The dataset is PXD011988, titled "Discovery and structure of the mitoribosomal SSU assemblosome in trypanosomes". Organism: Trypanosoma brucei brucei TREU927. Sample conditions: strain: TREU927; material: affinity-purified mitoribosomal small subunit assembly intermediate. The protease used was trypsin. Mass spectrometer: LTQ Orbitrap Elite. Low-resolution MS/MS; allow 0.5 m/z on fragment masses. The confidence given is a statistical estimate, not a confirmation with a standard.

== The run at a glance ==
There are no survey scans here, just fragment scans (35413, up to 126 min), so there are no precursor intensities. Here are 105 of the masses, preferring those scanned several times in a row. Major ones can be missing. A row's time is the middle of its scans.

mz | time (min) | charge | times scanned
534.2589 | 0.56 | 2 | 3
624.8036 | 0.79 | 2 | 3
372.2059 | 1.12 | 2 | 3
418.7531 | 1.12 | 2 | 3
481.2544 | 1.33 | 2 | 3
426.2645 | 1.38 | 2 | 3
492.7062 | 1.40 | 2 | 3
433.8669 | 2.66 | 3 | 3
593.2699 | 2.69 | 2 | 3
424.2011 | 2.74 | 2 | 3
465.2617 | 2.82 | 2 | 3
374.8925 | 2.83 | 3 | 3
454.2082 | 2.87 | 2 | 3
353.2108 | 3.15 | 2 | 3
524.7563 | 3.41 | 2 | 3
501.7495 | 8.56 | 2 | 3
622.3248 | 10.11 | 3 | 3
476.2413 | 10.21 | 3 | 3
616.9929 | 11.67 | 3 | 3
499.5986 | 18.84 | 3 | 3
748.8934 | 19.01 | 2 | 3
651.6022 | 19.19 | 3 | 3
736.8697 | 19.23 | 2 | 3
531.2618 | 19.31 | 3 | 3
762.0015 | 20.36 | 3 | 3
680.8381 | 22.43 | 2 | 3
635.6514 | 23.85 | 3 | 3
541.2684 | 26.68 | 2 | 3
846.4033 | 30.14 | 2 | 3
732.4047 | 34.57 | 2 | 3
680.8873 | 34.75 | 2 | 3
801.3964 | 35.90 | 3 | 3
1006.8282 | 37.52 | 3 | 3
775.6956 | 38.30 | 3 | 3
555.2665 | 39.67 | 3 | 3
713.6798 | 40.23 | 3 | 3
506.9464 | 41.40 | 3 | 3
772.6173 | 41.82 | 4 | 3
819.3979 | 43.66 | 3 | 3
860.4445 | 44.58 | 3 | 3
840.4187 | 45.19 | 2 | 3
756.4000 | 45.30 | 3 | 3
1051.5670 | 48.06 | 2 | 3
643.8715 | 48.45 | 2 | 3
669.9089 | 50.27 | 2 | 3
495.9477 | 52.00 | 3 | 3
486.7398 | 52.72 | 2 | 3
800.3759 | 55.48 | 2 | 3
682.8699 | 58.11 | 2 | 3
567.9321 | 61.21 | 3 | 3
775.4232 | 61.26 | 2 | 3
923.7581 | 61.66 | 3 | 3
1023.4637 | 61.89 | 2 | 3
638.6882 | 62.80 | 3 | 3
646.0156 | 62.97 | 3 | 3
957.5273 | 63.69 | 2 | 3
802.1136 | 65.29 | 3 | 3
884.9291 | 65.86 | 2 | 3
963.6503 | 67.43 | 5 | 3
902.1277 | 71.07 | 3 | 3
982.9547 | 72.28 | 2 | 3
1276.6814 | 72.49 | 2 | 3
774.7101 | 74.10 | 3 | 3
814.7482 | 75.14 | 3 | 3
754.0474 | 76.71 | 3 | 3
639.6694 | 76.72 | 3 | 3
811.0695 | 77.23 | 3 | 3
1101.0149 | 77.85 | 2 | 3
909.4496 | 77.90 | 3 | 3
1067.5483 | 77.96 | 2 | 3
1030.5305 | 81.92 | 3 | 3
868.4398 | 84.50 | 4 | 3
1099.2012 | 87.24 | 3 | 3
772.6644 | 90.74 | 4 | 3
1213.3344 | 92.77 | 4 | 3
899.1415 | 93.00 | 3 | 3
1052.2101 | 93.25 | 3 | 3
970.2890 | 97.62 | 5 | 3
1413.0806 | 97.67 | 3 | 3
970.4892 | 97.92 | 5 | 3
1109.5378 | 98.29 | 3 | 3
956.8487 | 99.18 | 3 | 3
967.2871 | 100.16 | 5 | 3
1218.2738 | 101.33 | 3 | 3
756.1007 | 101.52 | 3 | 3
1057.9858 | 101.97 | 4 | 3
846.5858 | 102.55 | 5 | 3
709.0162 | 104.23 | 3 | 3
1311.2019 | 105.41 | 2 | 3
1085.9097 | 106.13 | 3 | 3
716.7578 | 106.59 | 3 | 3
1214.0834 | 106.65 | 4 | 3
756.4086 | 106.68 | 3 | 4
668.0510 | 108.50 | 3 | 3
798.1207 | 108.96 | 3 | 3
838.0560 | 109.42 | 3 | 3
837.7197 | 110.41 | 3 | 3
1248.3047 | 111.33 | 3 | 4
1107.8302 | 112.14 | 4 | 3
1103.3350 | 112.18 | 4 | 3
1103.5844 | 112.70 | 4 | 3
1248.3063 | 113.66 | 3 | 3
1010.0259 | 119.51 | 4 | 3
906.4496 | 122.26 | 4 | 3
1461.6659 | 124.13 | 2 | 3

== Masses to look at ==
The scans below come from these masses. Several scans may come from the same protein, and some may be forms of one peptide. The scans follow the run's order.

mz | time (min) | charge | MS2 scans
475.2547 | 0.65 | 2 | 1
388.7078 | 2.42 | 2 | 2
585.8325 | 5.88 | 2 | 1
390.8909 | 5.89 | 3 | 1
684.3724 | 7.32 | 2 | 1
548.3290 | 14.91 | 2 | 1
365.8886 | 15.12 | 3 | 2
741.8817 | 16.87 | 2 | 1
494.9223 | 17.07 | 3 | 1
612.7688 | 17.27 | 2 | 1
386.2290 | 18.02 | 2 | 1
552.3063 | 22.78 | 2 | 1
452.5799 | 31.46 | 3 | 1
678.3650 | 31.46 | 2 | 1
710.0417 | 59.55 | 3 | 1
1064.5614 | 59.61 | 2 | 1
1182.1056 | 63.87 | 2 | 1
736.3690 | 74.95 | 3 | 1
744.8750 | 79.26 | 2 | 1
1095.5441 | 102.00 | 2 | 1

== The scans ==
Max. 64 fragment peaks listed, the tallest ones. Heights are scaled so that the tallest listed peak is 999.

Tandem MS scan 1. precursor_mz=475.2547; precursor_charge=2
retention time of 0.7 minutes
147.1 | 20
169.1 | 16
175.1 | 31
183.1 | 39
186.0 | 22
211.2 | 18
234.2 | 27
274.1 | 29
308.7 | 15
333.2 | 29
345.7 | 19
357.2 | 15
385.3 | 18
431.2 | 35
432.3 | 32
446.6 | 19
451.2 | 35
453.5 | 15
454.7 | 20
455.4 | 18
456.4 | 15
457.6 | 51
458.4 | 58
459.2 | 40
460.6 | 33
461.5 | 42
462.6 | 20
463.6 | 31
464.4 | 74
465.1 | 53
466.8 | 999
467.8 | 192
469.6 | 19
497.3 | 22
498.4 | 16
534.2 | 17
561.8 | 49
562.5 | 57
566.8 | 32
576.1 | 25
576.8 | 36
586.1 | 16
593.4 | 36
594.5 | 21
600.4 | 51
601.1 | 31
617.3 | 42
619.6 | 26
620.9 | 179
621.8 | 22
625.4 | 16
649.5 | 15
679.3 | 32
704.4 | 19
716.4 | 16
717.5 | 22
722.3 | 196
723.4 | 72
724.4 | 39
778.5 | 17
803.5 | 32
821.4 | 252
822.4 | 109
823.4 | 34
Matched peaks: y1 +K (147.1), y2 +S (234.2), y3 +V (333.2), y5 +ME (593.4), y6 +E (722.3), y7 +V (821.4), b5 (617.3), b5-NH3 (600.4), y6+i (723.4), y7+i (822.4)
What it could be:
1) KVEMEVSK - confident, 99%

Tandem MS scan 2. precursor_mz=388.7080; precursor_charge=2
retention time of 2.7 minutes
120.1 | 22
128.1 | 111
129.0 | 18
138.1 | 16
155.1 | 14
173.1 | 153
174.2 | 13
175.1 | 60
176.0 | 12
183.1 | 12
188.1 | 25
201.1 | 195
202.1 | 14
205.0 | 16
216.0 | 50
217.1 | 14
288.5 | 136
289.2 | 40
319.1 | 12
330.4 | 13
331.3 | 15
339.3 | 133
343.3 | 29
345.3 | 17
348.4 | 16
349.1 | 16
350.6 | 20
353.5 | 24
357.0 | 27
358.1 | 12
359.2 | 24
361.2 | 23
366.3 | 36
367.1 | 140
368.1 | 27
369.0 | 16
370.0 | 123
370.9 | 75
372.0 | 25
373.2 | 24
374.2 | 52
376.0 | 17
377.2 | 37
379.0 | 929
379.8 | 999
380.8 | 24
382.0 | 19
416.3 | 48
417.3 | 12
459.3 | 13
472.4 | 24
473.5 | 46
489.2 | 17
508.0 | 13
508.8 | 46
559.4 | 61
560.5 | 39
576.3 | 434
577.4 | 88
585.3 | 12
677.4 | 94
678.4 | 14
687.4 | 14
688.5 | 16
Matched peaks: y1 +R (175.1), y4 +AGL (416.3), y5 +C(cam) (576.3), y5²⁺ (288.5), b2 +LS (201.1), b3 +C(cam) (361.2), b3-H2O (343.3), a2 (173.1), precursor-H2O²⁺ (379.8), y4+i (417.3), y5+i (577.4)
What it could be:
1) LSC(cam)AGLR - likely, 75%
2) none of these - unlikely, 25%

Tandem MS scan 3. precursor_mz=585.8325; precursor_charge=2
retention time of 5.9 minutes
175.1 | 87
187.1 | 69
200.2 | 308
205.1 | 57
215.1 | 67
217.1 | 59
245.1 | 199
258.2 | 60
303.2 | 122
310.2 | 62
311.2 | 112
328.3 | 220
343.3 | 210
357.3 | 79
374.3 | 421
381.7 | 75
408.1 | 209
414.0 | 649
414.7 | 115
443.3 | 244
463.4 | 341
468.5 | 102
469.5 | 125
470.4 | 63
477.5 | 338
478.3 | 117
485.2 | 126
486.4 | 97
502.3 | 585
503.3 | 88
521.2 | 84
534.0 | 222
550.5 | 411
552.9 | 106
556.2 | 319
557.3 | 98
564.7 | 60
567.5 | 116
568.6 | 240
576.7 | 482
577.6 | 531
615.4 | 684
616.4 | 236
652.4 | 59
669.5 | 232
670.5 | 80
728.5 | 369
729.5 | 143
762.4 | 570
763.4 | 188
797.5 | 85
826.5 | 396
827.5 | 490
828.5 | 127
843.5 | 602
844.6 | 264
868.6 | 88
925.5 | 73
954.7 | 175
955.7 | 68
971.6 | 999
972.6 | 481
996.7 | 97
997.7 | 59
Matched peaks: y1 +R (175.1), y2 +Q (303.2), y3 +A (374.3), y4 +Q (502.3), y5 +L (615.4), y6 +L (728.5), y7 +D (843.5), y8 +Q (971.6), y9²⁺ +K (550.5), b2 +AK (200.2), b3 +Q (328.3), b4 +D (443.3), b6 +LL (669.5), b7 +Q (797.5), b8 +A (868.6), b9 +Q (996.7), y3-NH3 (357.3), y4-NH3 (485.2), b3-H2O (310.2), b3-NH3 (311.2), b6-NH3 (652.4), precursor-H2O²⁺ (576.7), y4+i (503.3), y5+i (616.4), b6+i (670.5), y6+i (729.5), y7+i (844.6), y8+i (972.6), b9+i (997.7)
What it could be:
1) AKQDLLQAQR - confident, 99%

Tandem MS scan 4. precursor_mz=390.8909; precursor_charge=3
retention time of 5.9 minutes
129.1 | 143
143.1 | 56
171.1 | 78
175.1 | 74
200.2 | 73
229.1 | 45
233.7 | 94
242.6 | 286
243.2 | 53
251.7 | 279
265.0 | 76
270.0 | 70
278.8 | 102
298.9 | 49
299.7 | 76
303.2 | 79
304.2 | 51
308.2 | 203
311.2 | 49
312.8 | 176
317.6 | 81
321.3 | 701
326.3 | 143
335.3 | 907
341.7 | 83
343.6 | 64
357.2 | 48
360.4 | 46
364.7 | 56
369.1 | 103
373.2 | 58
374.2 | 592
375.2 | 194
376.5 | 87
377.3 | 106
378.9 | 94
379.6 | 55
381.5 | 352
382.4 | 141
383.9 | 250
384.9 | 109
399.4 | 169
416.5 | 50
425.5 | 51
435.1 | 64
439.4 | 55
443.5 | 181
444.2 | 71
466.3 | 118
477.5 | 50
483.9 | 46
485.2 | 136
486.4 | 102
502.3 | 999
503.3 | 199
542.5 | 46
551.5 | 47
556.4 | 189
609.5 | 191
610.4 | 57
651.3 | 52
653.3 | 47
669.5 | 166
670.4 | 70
The same neutral mass as scan 3, in a different charge state and at about the same time. Shared peaks include scan 3's b2, b6, y1, y2, y3 and y4.
Matched peaks: y1 +R (175.1), y2 +Q (303.2), y3 +A (374.2), y4 +Q (502.3), y4²⁺ (251.7), y5²⁺ +L (308.2), b2 +AK (200.2), b5 +QDL (556.4), b5²⁺ (278.8), b6 +L (669.5), b6²⁺ (335.3), b7²⁺ +Q (399.4), y3-NH3 (357.2), b3-NH3 (311.2), b6-H2O²⁺ (326.3), y3+i (375.2), y4+i (503.3), b6+i (670.4)
What it could be:
1) AKQDLLQAQR - confident, 99%

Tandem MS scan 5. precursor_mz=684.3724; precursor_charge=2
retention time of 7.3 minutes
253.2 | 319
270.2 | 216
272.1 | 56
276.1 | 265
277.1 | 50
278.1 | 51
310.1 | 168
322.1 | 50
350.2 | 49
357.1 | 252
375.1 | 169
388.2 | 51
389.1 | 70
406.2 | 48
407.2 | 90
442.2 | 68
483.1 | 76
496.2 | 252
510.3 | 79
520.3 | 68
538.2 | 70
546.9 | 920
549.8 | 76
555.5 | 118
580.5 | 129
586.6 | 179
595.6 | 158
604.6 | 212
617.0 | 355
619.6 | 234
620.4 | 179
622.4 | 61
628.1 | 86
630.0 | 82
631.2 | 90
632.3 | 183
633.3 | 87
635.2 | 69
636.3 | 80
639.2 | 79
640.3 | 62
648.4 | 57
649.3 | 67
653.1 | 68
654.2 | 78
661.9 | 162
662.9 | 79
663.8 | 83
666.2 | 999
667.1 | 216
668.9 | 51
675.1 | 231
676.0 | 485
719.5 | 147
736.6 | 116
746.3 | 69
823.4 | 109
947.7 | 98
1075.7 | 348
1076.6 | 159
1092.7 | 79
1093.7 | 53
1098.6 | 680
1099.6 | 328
Matched peaks: y2 +PC(cam) (276.1), y5 +PMK (632.3), y6 +N (746.3), y9 +PVR (1098.6), y9²⁺ (549.8), y10²⁺ +R (628.1), b2 +LR (270.2), b5 +PVR (622.4), b6 +N (736.6), b9 +PMK (1092.7), b9²⁺ (546.9), b10²⁺ +P (595.6), b2-NH3 (253.2), b3-NH3 (350.2), b6-NH3 (719.5), b9-NH3 (1075.7), y5+i (633.3), b9-NH3+i (1076.6), b9+i (1093.7), y9+i (1099.6)
What it could be:
1) LRPVRNPMKPC(cam) - probable, 85%
2) none of these - unlikely, 15%

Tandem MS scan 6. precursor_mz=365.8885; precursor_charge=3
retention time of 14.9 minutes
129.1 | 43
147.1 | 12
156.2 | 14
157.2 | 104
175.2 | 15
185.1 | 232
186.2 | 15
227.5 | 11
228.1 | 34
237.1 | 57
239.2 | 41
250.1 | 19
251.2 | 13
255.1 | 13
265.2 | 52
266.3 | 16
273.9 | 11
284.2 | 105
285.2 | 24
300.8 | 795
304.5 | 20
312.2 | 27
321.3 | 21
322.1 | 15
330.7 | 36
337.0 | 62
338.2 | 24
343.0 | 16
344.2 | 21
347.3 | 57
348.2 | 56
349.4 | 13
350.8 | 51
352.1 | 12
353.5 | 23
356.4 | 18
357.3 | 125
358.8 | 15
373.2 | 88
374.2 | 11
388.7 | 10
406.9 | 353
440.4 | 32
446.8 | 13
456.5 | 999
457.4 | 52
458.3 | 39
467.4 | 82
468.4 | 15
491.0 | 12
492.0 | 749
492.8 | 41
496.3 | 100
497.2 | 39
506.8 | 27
Matched peaks: y3 +PTR (373.2), y5²⁺ +VK (300.8), y7²⁺ +PD (406.9), y8²⁺ +V (456.5), y9²⁺ +A (492.0), b2 +IA (185.1), b3 +V (284.2), b5 +PD (496.3), a2 or y1-H2O (157.2), y3+i (374.2), b5+i (497.2)
What it could be:
1) IAVPDVKPTR - confident, 99%

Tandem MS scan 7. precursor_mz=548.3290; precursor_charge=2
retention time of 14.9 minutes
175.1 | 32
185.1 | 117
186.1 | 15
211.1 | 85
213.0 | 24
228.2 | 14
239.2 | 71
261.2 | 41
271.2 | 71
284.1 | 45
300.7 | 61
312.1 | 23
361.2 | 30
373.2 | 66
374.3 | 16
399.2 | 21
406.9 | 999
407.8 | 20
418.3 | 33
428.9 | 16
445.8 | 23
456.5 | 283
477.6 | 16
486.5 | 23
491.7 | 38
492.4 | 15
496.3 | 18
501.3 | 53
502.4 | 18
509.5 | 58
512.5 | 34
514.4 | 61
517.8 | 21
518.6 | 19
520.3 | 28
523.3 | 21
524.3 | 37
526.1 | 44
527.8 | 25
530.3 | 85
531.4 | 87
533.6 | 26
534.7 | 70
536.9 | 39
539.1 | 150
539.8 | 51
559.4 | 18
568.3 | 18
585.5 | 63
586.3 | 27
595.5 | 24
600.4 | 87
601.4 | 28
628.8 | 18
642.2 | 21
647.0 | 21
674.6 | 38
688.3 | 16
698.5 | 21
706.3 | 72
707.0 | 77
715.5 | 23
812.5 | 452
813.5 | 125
The same neutral mass as scan 6, at another charge and at about the same time. Shared peaks include scan 6's b2, b3, y3, y7²⁺ and y8²⁺.
Matched peaks: y1 +R (175.1), y3 +PT (373.2), y4 +K (501.3), y5 +V (600.4), y7 +PD (812.5), y7²⁺ (406.9), y8²⁺ +V (456.5), b2 +IA (185.1), b3 +V (284.1), b6 +PDV (595.5), b7-NH3 (706.3), precursor-H2O²⁺ (539.1), y3+i (374.3), y4+i (502.4), y5+i (601.4), y7+i (813.5)
What it could be:
1) IAVPDVKPTR - confident, 99%

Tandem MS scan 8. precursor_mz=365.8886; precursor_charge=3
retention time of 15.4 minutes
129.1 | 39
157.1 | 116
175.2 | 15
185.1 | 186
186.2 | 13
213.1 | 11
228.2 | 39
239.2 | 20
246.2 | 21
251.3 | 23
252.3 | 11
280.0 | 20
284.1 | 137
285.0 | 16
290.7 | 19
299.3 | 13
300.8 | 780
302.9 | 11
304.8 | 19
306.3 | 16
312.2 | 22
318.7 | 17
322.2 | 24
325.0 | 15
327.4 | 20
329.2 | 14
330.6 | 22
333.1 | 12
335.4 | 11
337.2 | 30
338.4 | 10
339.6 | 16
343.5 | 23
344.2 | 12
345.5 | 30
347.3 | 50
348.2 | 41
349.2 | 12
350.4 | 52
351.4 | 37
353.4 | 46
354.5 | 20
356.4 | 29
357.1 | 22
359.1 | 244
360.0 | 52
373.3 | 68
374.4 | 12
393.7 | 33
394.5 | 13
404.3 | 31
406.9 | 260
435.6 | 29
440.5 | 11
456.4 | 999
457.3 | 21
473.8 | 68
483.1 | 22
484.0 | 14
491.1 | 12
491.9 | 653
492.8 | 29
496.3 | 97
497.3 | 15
The same precursor as scan 6 and at about the same time. Shared peaks include that scan's b2, b3, b5, y3, y5²⁺, y7²⁺, y8²⁺ and y9²⁺.
Matched peaks: y3 +PTR (373.3), y5²⁺ +VK (300.8), y7²⁺ +PD (406.9), y8²⁺ +V (456.4), y9²⁺ +A (491.9), b2 +IA (185.1), b3 +V (284.1), b5 +PD (496.3), a2 or y1-H2O (157.1), y3+i (374.4), b5+i (497.3)
What it could be:
1) IAVPDVKPTR - confident, 99%

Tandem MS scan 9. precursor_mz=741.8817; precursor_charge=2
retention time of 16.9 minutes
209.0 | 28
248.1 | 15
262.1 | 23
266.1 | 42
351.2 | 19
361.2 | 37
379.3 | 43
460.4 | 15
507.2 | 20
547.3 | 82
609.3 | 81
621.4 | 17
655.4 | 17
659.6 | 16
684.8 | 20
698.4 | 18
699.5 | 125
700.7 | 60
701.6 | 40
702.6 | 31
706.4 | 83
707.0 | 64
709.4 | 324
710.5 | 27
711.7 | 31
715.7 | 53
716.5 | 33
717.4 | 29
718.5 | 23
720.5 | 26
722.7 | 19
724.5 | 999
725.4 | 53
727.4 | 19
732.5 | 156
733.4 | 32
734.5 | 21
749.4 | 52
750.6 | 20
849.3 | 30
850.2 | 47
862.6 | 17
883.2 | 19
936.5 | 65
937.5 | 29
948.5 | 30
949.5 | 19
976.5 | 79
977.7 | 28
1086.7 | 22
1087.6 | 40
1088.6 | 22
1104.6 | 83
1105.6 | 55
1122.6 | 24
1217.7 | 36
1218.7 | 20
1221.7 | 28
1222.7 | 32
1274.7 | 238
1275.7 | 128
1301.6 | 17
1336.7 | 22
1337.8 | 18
Matched peaks: y2 +DK (262.1), y4 +VV (460.4), y5 +S (547.3), y7 +SD (749.4), y9 +NI (976.5), y10 +Q (1104.6), y11 +I (1217.7), y11²⁺ (609.3), y12 +G (1274.7), y13²⁺ +H (706.4), b2 +AH (209.0), b3 +G (266.1), b4 +I (379.3), b6 +QN (621.4), b7 +I (734.5), b9 +SD (936.5), b11 +SV (1122.6), b12 +V (1221.7), b13 +D (1336.7), y10-H2O (1086.7), y10-NH3 (1087.6), b3-H2O (248.1), y7+i (750.6), b9+i (937.5), y9+i (977.7), y10-NH3+i (1088.6), y11+i (1218.7), y12+i (1275.7), b13+i (1337.8)
What it could be:
1) AHGIQNISDSVVDK - confident, 99%

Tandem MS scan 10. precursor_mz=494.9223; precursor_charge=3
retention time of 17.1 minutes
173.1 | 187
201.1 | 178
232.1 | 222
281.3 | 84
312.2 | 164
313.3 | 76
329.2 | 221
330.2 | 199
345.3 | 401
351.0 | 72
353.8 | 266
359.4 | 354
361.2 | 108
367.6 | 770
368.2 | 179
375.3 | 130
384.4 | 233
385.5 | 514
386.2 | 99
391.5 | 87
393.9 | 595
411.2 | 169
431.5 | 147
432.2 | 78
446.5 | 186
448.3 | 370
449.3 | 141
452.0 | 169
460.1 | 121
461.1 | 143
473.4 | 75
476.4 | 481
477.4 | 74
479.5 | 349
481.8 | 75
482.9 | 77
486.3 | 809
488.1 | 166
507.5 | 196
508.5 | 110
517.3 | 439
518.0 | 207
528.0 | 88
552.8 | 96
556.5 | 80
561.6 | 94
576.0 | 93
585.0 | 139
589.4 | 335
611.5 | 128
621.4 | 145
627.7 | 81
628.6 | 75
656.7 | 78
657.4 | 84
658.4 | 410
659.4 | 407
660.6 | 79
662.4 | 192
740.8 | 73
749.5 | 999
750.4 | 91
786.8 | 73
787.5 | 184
Matched peaks: y3 +VDK (361.2), y6 +DSV (662.4), y7 +S (749.5), y7²⁺ (375.3), y8²⁺ +I (432.2), b5 (507.5), b6 +N (621.4), b7²⁺ +I (367.6), b8²⁺ +S (411.2), b12²⁺ (611.5), y7+i (750.4)
What it could be:
1) AHGIQNISDSVVDK - confident, 99%

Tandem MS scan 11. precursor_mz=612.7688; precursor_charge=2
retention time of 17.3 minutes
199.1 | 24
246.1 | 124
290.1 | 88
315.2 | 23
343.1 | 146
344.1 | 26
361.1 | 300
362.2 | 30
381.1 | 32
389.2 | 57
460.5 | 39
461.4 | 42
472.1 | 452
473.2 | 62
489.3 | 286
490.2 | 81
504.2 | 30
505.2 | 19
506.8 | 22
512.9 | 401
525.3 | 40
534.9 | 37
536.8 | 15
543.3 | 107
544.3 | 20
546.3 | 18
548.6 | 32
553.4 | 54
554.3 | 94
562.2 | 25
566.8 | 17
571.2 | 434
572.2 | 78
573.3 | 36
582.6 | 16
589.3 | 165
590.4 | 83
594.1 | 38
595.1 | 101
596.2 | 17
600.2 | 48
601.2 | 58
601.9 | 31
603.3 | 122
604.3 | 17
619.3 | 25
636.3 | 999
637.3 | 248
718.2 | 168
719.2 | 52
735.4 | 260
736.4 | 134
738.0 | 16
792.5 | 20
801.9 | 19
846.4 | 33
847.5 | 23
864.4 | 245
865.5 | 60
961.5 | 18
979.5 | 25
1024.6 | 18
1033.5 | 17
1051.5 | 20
Matched peaks: y2 +AR (246.1), y4 +QD (489.3), y5 +F (636.3), y6 +V (735.4), y8²⁺ +C(cam)E (512.9), b5 (589.3), b8 +FQD (979.5), y5-NH3 (619.3), b3-H2O (343.1), b4-H2O (472.1), b5-H2O (571.2), b6-H2O (718.2), b3 or y3 (361.1), y7 or b7 (864.4), b4-H2O+i (473.2), b5-H2O+i (572.2), b5+i (590.4), y5+i (637.3), b6-H2O+i (719.2)
What it could be:
1) EAC(cam)EVFQDAR - confident, 99%

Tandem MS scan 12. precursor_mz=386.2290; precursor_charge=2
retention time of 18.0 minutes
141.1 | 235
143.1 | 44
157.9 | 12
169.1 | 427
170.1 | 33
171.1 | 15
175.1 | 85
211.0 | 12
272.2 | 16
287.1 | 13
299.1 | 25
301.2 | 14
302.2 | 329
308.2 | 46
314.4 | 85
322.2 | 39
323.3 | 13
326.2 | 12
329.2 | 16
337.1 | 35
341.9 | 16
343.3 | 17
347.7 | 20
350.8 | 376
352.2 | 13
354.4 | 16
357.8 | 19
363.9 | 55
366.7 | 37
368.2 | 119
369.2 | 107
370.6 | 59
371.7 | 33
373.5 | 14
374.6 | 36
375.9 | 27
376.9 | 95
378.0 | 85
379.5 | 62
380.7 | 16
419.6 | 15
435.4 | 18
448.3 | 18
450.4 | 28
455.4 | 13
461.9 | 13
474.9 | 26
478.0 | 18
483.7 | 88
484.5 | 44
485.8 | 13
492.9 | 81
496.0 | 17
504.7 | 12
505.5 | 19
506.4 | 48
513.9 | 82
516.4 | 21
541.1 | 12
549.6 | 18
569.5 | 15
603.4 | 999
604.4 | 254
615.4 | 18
Matched peaks: y1 +R (175.1), y2 +F (322.2), y4 +AI (506.4), y5 +P (603.4), y5²⁺ (302.2), y6²⁺ +P (350.8), b2 +AP (169.1), b4 +PA (337.1), b5 +I (450.4), a2 (141.1), y5+i (604.4)
What it could be:
1) APPAIFR - confident, 99%

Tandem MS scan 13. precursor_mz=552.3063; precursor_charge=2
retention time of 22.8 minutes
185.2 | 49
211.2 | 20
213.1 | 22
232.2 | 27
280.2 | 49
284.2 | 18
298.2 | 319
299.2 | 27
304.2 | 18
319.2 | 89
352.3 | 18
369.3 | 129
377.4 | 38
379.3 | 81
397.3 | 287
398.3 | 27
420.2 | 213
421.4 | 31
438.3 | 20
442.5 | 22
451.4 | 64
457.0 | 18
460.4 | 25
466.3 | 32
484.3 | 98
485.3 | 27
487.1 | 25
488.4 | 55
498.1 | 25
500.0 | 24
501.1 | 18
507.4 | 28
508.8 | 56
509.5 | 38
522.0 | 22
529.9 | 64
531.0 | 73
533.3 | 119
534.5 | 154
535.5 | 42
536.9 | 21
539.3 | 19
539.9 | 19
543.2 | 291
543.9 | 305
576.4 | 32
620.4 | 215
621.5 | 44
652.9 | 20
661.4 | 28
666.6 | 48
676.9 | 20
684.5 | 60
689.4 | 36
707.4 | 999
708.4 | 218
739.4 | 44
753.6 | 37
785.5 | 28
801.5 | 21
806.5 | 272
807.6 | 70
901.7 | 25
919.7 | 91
Matched peaks: y2 +GR (232.2), y3 +S (319.2), y4 +T (420.2), y5 +L (533.3), y6 +S (620.4), y7 +S (707.4), y8 +V (806.5), y9 +L (919.7), y10²⁺ +P (508.8), b2 +SP (185.2), b3 +L (298.2), b4 +V (397.3), b5 +S (484.3), b7 +SL (684.5), b8 +T (785.5), y7-H2O (689.4), b3-H2O (280.2), b4-H2O (379.3), b5-H2O (466.3), a4 (369.3), precursor-H2O²⁺ (543.2), b4+i (398.3), y4+i (421.4), b5+i (485.3), y6+i (621.5), y7+i (708.4), y8+i (807.6)
What it could be:
1) SPLVSSLTSGR - confident, 99%

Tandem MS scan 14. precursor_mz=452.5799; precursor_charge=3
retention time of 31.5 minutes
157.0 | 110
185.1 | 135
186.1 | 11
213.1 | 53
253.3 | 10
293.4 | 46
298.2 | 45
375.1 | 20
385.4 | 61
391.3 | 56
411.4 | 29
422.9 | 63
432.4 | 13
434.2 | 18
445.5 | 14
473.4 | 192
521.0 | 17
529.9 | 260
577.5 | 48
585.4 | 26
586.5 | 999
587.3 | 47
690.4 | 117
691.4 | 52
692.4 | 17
Matched peaks: y6²⁺ (422.9), y7²⁺ +T (473.4), y8²⁺ +L (529.9), y9²⁺ +L (586.5), y9³⁺ (391.3), b2 +AL (185.1), b3 +L (298.2), b4 +L (411.4), y9-H2O²⁺ (577.5), y1-H2O or a2 (157.0)
What it could be:
1) ALLLTPFC(cam)HQR - probable, 90%

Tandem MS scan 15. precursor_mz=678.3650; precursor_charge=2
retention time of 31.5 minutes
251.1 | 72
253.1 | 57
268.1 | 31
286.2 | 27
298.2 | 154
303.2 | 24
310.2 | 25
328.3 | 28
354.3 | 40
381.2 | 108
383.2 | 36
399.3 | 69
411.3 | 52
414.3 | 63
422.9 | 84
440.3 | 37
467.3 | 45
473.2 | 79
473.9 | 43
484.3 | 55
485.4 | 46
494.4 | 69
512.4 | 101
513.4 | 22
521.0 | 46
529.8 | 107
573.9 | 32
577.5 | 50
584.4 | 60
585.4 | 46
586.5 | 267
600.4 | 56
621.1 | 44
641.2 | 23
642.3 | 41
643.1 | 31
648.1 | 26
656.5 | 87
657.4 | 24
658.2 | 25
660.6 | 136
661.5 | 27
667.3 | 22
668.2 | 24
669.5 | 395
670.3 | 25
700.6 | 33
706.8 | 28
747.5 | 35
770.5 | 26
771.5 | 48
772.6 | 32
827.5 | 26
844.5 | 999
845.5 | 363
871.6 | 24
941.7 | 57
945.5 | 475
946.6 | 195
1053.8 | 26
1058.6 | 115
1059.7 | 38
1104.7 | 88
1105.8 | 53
Same neutral mass as scan 14, in a different charge state and at about the same time. Shared peaks include scan 14's b3, b4, y6²⁺, y8²⁺ and y9²⁺.
Matched peaks: y2 +QR (303.2), y3 +H (440.3), y4 +C(cam) (600.4), y5 +F (747.5), y6 +P (844.5), y6²⁺ (422.9), y7 +T (945.5), y8 +L (1058.6), y8²⁺ (529.8), y9²⁺ +L (586.5), b3 +ALL (298.2), b4 +L (411.3), b5 +T (512.4), b9 (1053.8), y2-NH3 (286.2), y6-NH3 (827.5), b5-H2O (494.4), precursor-H2O²⁺ (669.5), b5+i (513.4), y6+i (845.5), y7+i (946.6), y8+i (1059.7)
What it could be:
1) ALLLTPFC(cam)HQR - confident, 99%

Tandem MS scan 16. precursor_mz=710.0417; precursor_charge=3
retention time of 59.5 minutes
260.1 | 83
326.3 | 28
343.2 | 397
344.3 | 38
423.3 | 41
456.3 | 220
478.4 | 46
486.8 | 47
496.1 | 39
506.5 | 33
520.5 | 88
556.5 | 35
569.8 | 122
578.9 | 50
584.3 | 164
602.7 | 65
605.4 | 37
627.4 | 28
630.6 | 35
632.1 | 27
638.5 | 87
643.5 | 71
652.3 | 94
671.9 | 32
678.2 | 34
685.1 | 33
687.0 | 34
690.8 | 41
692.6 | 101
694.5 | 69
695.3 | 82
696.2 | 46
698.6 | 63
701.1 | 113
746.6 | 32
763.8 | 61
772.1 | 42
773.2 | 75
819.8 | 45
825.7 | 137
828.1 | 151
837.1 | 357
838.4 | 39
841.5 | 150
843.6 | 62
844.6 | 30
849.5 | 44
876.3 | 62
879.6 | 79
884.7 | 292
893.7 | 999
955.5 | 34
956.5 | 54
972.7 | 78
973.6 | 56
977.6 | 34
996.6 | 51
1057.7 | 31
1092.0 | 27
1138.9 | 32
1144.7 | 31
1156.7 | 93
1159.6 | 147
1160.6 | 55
Matched peaks: y3 +PAR (343.2), y4 +L (456.3), y5 +Q (584.3), y7 +LQ (825.7), y8 +F (972.7), b7 (843.6), b8 +L (956.5), b9 +T (1057.7), b10 +V (1156.7), b11²⁺ +F (652.3), b14²⁺ +LQQ (837.1), b15²⁺ +L (893.7), b17²⁺ +PA (977.6), y3-NH3 (326.3), y6-H2O (694.5), y6-NH3 (695.3), b9-H2O²⁺ (520.5), b10-H2O²⁺ (569.8), b14-H2O²⁺ (828.1), b15-H2O²⁺ (884.7), y6-NH3+i (696.2), b7+i (844.6), y8+i (973.6)
What it could be:
1) VNDRDNELTVFLQQLPAR - confident, 99%

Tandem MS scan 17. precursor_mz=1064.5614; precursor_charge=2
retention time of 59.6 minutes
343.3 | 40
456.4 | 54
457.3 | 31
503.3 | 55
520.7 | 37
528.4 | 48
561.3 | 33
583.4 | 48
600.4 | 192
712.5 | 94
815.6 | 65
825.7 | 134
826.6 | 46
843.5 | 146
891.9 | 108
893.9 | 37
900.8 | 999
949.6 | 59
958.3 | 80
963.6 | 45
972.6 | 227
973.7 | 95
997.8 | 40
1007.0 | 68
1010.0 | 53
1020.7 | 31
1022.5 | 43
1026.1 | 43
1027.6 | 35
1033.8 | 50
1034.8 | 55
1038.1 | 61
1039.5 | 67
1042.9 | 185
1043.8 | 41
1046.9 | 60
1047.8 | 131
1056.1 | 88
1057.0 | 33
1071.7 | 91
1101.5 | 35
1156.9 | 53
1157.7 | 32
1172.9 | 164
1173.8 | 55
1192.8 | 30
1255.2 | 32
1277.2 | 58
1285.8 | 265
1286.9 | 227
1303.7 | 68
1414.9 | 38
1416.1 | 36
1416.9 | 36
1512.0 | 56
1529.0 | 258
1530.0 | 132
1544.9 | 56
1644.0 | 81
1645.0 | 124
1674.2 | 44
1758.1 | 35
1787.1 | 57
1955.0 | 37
The same neutral mass as scan 16, in a different charge state and at about the same time. Shared peaks include scan 16's b7, y3, y4, y7 and y8.
Matched peaks: y3 +PAR (343.3), y4 +L (456.4), y6 +QQ (712.5), y7 +L (825.7), y8 +F (972.6), y9 +V (1071.7), y10 +T (1172.9), y11 +L (1285.8), y12 +E (1414.9), y13 +N (1529.0), y14 +D (1644.0), y15²⁺ +R (900.8), y16²⁺ +D (958.3), b5 (600.4), b7 +NE (843.5), b11 (1303.7), b12 +L (1416.9), b13 +Q (1544.9), y13-NH3 (1512.0), b5-NH3 (583.4), a7 (815.6), a14 (1645.0), a15 (1758.1), y7+i (826.6), y8+i (973.7), y10+i (1173.8), y11+i (1286.9), y12+i (1416.1), y13+i (1530.0)
What it could be:
1) VNDRDNELTVFLQQLPAR - confident, 99%

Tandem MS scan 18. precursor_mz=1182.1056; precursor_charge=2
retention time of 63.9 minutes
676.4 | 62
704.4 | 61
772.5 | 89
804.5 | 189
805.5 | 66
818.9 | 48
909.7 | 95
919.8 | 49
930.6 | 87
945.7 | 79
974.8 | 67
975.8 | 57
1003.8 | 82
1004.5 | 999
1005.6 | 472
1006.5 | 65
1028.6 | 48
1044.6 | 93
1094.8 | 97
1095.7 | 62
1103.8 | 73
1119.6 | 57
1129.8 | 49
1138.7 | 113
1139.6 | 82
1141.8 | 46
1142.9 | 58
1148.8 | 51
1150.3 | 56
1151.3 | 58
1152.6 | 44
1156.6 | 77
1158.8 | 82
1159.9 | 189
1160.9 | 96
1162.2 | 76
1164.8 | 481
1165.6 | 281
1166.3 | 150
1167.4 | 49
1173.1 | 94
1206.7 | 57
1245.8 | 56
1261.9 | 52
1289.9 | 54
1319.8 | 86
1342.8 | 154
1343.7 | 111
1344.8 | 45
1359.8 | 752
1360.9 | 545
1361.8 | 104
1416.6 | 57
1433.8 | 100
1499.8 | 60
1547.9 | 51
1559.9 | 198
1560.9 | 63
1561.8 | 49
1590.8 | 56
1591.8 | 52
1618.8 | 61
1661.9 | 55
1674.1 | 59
Matched peaks: y6 (804.5), y8 +AE (1004.5), y9 +D (1119.6), y10 +S (1206.7), y11 +L (1319.8), y12 +N (1433.8), b5 (704.4), b7 +LL (930.6), b8 +N (1044.6), b11 +LSD (1359.8), b13 +AE (1559.9), b11-NH3 (1342.8), a5 (676.4), precursor-H2O²⁺ (1173.1), y6+i (805.5), y8+i (1005.6), b11-NH3+i (1343.7), b11+i (1360.9), b13+i (1560.9)
What it could be:
1) RQYQQLLNLSDAELQMWAR - probable, 90%

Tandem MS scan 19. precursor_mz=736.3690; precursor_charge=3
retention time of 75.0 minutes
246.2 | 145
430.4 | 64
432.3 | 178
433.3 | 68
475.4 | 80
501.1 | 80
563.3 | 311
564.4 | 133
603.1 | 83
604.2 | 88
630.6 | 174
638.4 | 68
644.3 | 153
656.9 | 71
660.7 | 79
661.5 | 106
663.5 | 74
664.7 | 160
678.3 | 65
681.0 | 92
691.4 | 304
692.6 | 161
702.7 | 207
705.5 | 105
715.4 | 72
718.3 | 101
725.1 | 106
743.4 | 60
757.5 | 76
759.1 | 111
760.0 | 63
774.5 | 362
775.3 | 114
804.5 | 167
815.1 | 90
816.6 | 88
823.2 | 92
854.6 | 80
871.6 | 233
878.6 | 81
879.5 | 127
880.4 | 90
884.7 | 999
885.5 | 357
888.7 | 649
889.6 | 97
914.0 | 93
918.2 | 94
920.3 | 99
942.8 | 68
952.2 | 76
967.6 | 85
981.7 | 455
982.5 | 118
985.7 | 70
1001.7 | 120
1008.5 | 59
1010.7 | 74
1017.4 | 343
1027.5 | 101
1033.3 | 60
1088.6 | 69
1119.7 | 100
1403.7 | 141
Against scan 18, the neutral mass is about 156.11 Da lighter. The peaks in common include that scan's y6 and y9. Shifted by that mass: scan 18's b7 to 774.5 (b6 here), b13 to 1403.7 (b12 here).
Matched peaks: y2 +AR (246.2), y3 +W (432.3), y4 +M (563.3), y5 +Q (691.4), y6 +L (804.5), y9 +DAE (1119.7), y10²⁺ +S (604.2), y11²⁺ +L (660.7), b5 (661.5), b6 +L (774.5), b8 +NL (1001.7), b9 +S (1088.6), b12 +DAE (1403.7), b12²⁺ (702.7), b13²⁺ +L (759.1), b14²⁺ +Q (823.2), b16²⁺ +MW (981.7), b17²⁺ +A (1017.4), b6-NH3 (757.5), b7-NH3 (871.6), b15-H2O²⁺ (879.5), b15²⁺ or b7 (888.7), y3+i (433.3), y4+i (564.4), y5+i (692.6), b6+i (775.3)
What it could be:
1) QYQQLLNLSDAELQMWAR - confident, 99%

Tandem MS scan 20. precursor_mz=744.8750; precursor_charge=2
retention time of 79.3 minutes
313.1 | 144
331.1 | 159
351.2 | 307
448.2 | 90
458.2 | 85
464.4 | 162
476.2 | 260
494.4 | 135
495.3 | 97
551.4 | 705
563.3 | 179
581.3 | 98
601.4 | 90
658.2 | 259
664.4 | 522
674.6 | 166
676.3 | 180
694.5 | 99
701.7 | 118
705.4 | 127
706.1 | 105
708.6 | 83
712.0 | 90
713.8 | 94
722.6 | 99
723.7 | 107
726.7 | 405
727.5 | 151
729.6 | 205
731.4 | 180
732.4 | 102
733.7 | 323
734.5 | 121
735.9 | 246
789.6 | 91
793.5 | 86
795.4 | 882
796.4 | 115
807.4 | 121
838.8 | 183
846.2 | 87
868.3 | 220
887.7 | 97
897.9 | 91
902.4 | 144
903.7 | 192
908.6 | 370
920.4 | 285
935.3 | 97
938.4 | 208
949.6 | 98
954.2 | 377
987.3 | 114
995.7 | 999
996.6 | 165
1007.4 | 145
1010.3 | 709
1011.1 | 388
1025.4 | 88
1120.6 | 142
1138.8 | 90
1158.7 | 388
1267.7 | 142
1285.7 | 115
Matched peaks: y3 +FGK (351.2), y4 +L (464.4), y5 +S (551.4), y6 +L (664.4), y7 +M (795.4), y8 +I (908.6), y9 +S (995.7), y10 +Y (1158.7), b4 (331.1), b5 +Y (494.4), b6 +S (581.3), b7 +I (694.5), b9 +ML (938.4), b10 +S (1025.4), b12 +LF (1285.7), b4-H2O (313.1), b5-H2O (476.2), b7-H2O (676.3), b8-H2O (807.4), b9-H2O (920.4), b10-H2O (1007.4), b11-H2O (1120.6), b12-H2O (1267.7), precursor-H2O²⁺ (735.9), y7+i (796.4), y9+i (996.6)
What it could be:
1) DGGTYSIMLSLFGK - confident, 99%

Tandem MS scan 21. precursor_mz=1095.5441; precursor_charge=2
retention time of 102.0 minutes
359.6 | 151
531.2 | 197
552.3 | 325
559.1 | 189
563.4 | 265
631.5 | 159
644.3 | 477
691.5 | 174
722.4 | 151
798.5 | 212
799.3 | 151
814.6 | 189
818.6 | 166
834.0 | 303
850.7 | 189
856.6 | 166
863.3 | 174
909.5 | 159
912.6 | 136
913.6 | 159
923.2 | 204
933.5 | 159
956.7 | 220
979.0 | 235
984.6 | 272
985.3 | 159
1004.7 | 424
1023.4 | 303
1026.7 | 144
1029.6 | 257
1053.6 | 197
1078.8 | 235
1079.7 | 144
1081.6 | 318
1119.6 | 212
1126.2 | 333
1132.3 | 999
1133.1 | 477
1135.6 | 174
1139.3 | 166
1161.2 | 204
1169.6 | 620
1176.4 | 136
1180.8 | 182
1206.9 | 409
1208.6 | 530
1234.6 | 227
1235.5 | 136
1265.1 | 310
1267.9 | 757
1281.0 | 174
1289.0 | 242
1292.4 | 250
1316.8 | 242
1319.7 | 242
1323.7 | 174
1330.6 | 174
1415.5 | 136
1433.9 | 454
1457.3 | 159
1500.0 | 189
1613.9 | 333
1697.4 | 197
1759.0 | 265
Compared with scan 19, this peptide measures about 17.01 Da lighter. Recurring here: scan 19's y4, y5 and y9. Moved by the same mass: that scan's b5 to 644.3, b8 to 984.6.
Matched peaks: y4 (563.4), y5 +Q (691.5), y7 +EL (933.5), y8 +A (1004.7), y9 +D (1119.6), y10 +S (1206.9), y11 +L (1319.7), y12 +N (1433.9), b4 (531.2), b5 +L (644.3), b8 +LNL (984.6), b13 (1500.0), b15 +QM (1759.0), b9-H2O (1053.6), a8 (956.7)
What it could be:
1) (pyro)-QYQQLLNLSDAELQMWAR - probable, 90%

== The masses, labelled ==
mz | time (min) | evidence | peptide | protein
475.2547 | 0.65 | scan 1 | KVEMEVSK | Pentacotripeptide-repeat region of PRORP domain-containing protein (Q384U4)
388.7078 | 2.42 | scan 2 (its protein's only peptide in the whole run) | LSC(cam)AGLR (uncertain) | Uncharacterized protein (Q386D6), if the peptide is right (rests on one peptide)
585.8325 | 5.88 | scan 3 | AKQDLLQAQR | Tb05.45E22.694
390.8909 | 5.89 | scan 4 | AKQDLLQAQR | Tb05.45E22.694
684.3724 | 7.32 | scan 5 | LRPVRNPMKPC(cam) | Tb05.45E22.694
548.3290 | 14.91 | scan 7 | IAVPDVKPTR | Tb05.45E22.694
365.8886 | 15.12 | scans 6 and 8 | IAVPDVKPTR | Tb05.45E22.694
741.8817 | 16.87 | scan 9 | AHGIQNISDSVVDK | Pentacotripeptide-repeat region of PRORP domain-containing protein (Q384U4)
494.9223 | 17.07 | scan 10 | AHGIQNISDSVVDK | Pentacotripeptide-repeat region of PRORP domain-containing protein (Q384U4)
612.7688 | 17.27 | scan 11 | EAC(cam)EVFQDAR | Pentacotripeptide-repeat region of PRORP domain-containing protein (Q384U4)
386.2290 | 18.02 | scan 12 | APPAIFR | Pentacotripeptide-repeat region of PRORP domain-containing protein (Q384U4)
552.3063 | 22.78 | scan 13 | SPLVSSLTSGR | Tb05.45E22.694
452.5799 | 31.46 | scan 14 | ALLLTPFC(cam)HQR | Tb05.45E22.694
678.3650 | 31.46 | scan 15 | ALLLTPFC(cam)HQR | Tb05.45E22.694
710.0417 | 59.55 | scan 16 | VNDRDNELTVFLQQLPAR | Tb05.45E22.694
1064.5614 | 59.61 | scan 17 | VNDRDNELTVFLQQLPAR | Tb05.45E22.694
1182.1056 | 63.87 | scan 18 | RQYQQLLNLSDAELQMWAR | Tb05.45E22.694
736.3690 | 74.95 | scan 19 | QYQQLLNLSDAELQMWAR | Tb05.45E22.694
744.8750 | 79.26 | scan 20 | DGGTYSIMLSLFGK | Pentacotripeptide-repeat region of PRORP domain-containing protein (Q384U4)
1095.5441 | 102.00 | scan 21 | (pyro)-QYQQLLNLSDAELQMWAR | Tb05.45E22.694

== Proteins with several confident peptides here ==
- Scans 1, 9, 10, 11, 12 and 20: 5 peptides of Pentacotripeptide-repeat region of PRORP domain-containing protein (Tb11.02.5120, Q384U4). These scans cover residues 836-849, 855-864, 870-876, 900-913 and 929-936 of its 946 residues.
- Scans 3, 4, 5, 6, 7, 8, 13, 14, 15, 16, 17, 18, 19 and 21: 8 peptides of Uncharacterized protein (Tb05.45E22.694, Q57Z12). These scans cover residues 2-33, 45-62, 66-75, 93-111 and 114-124 of its 124 residues.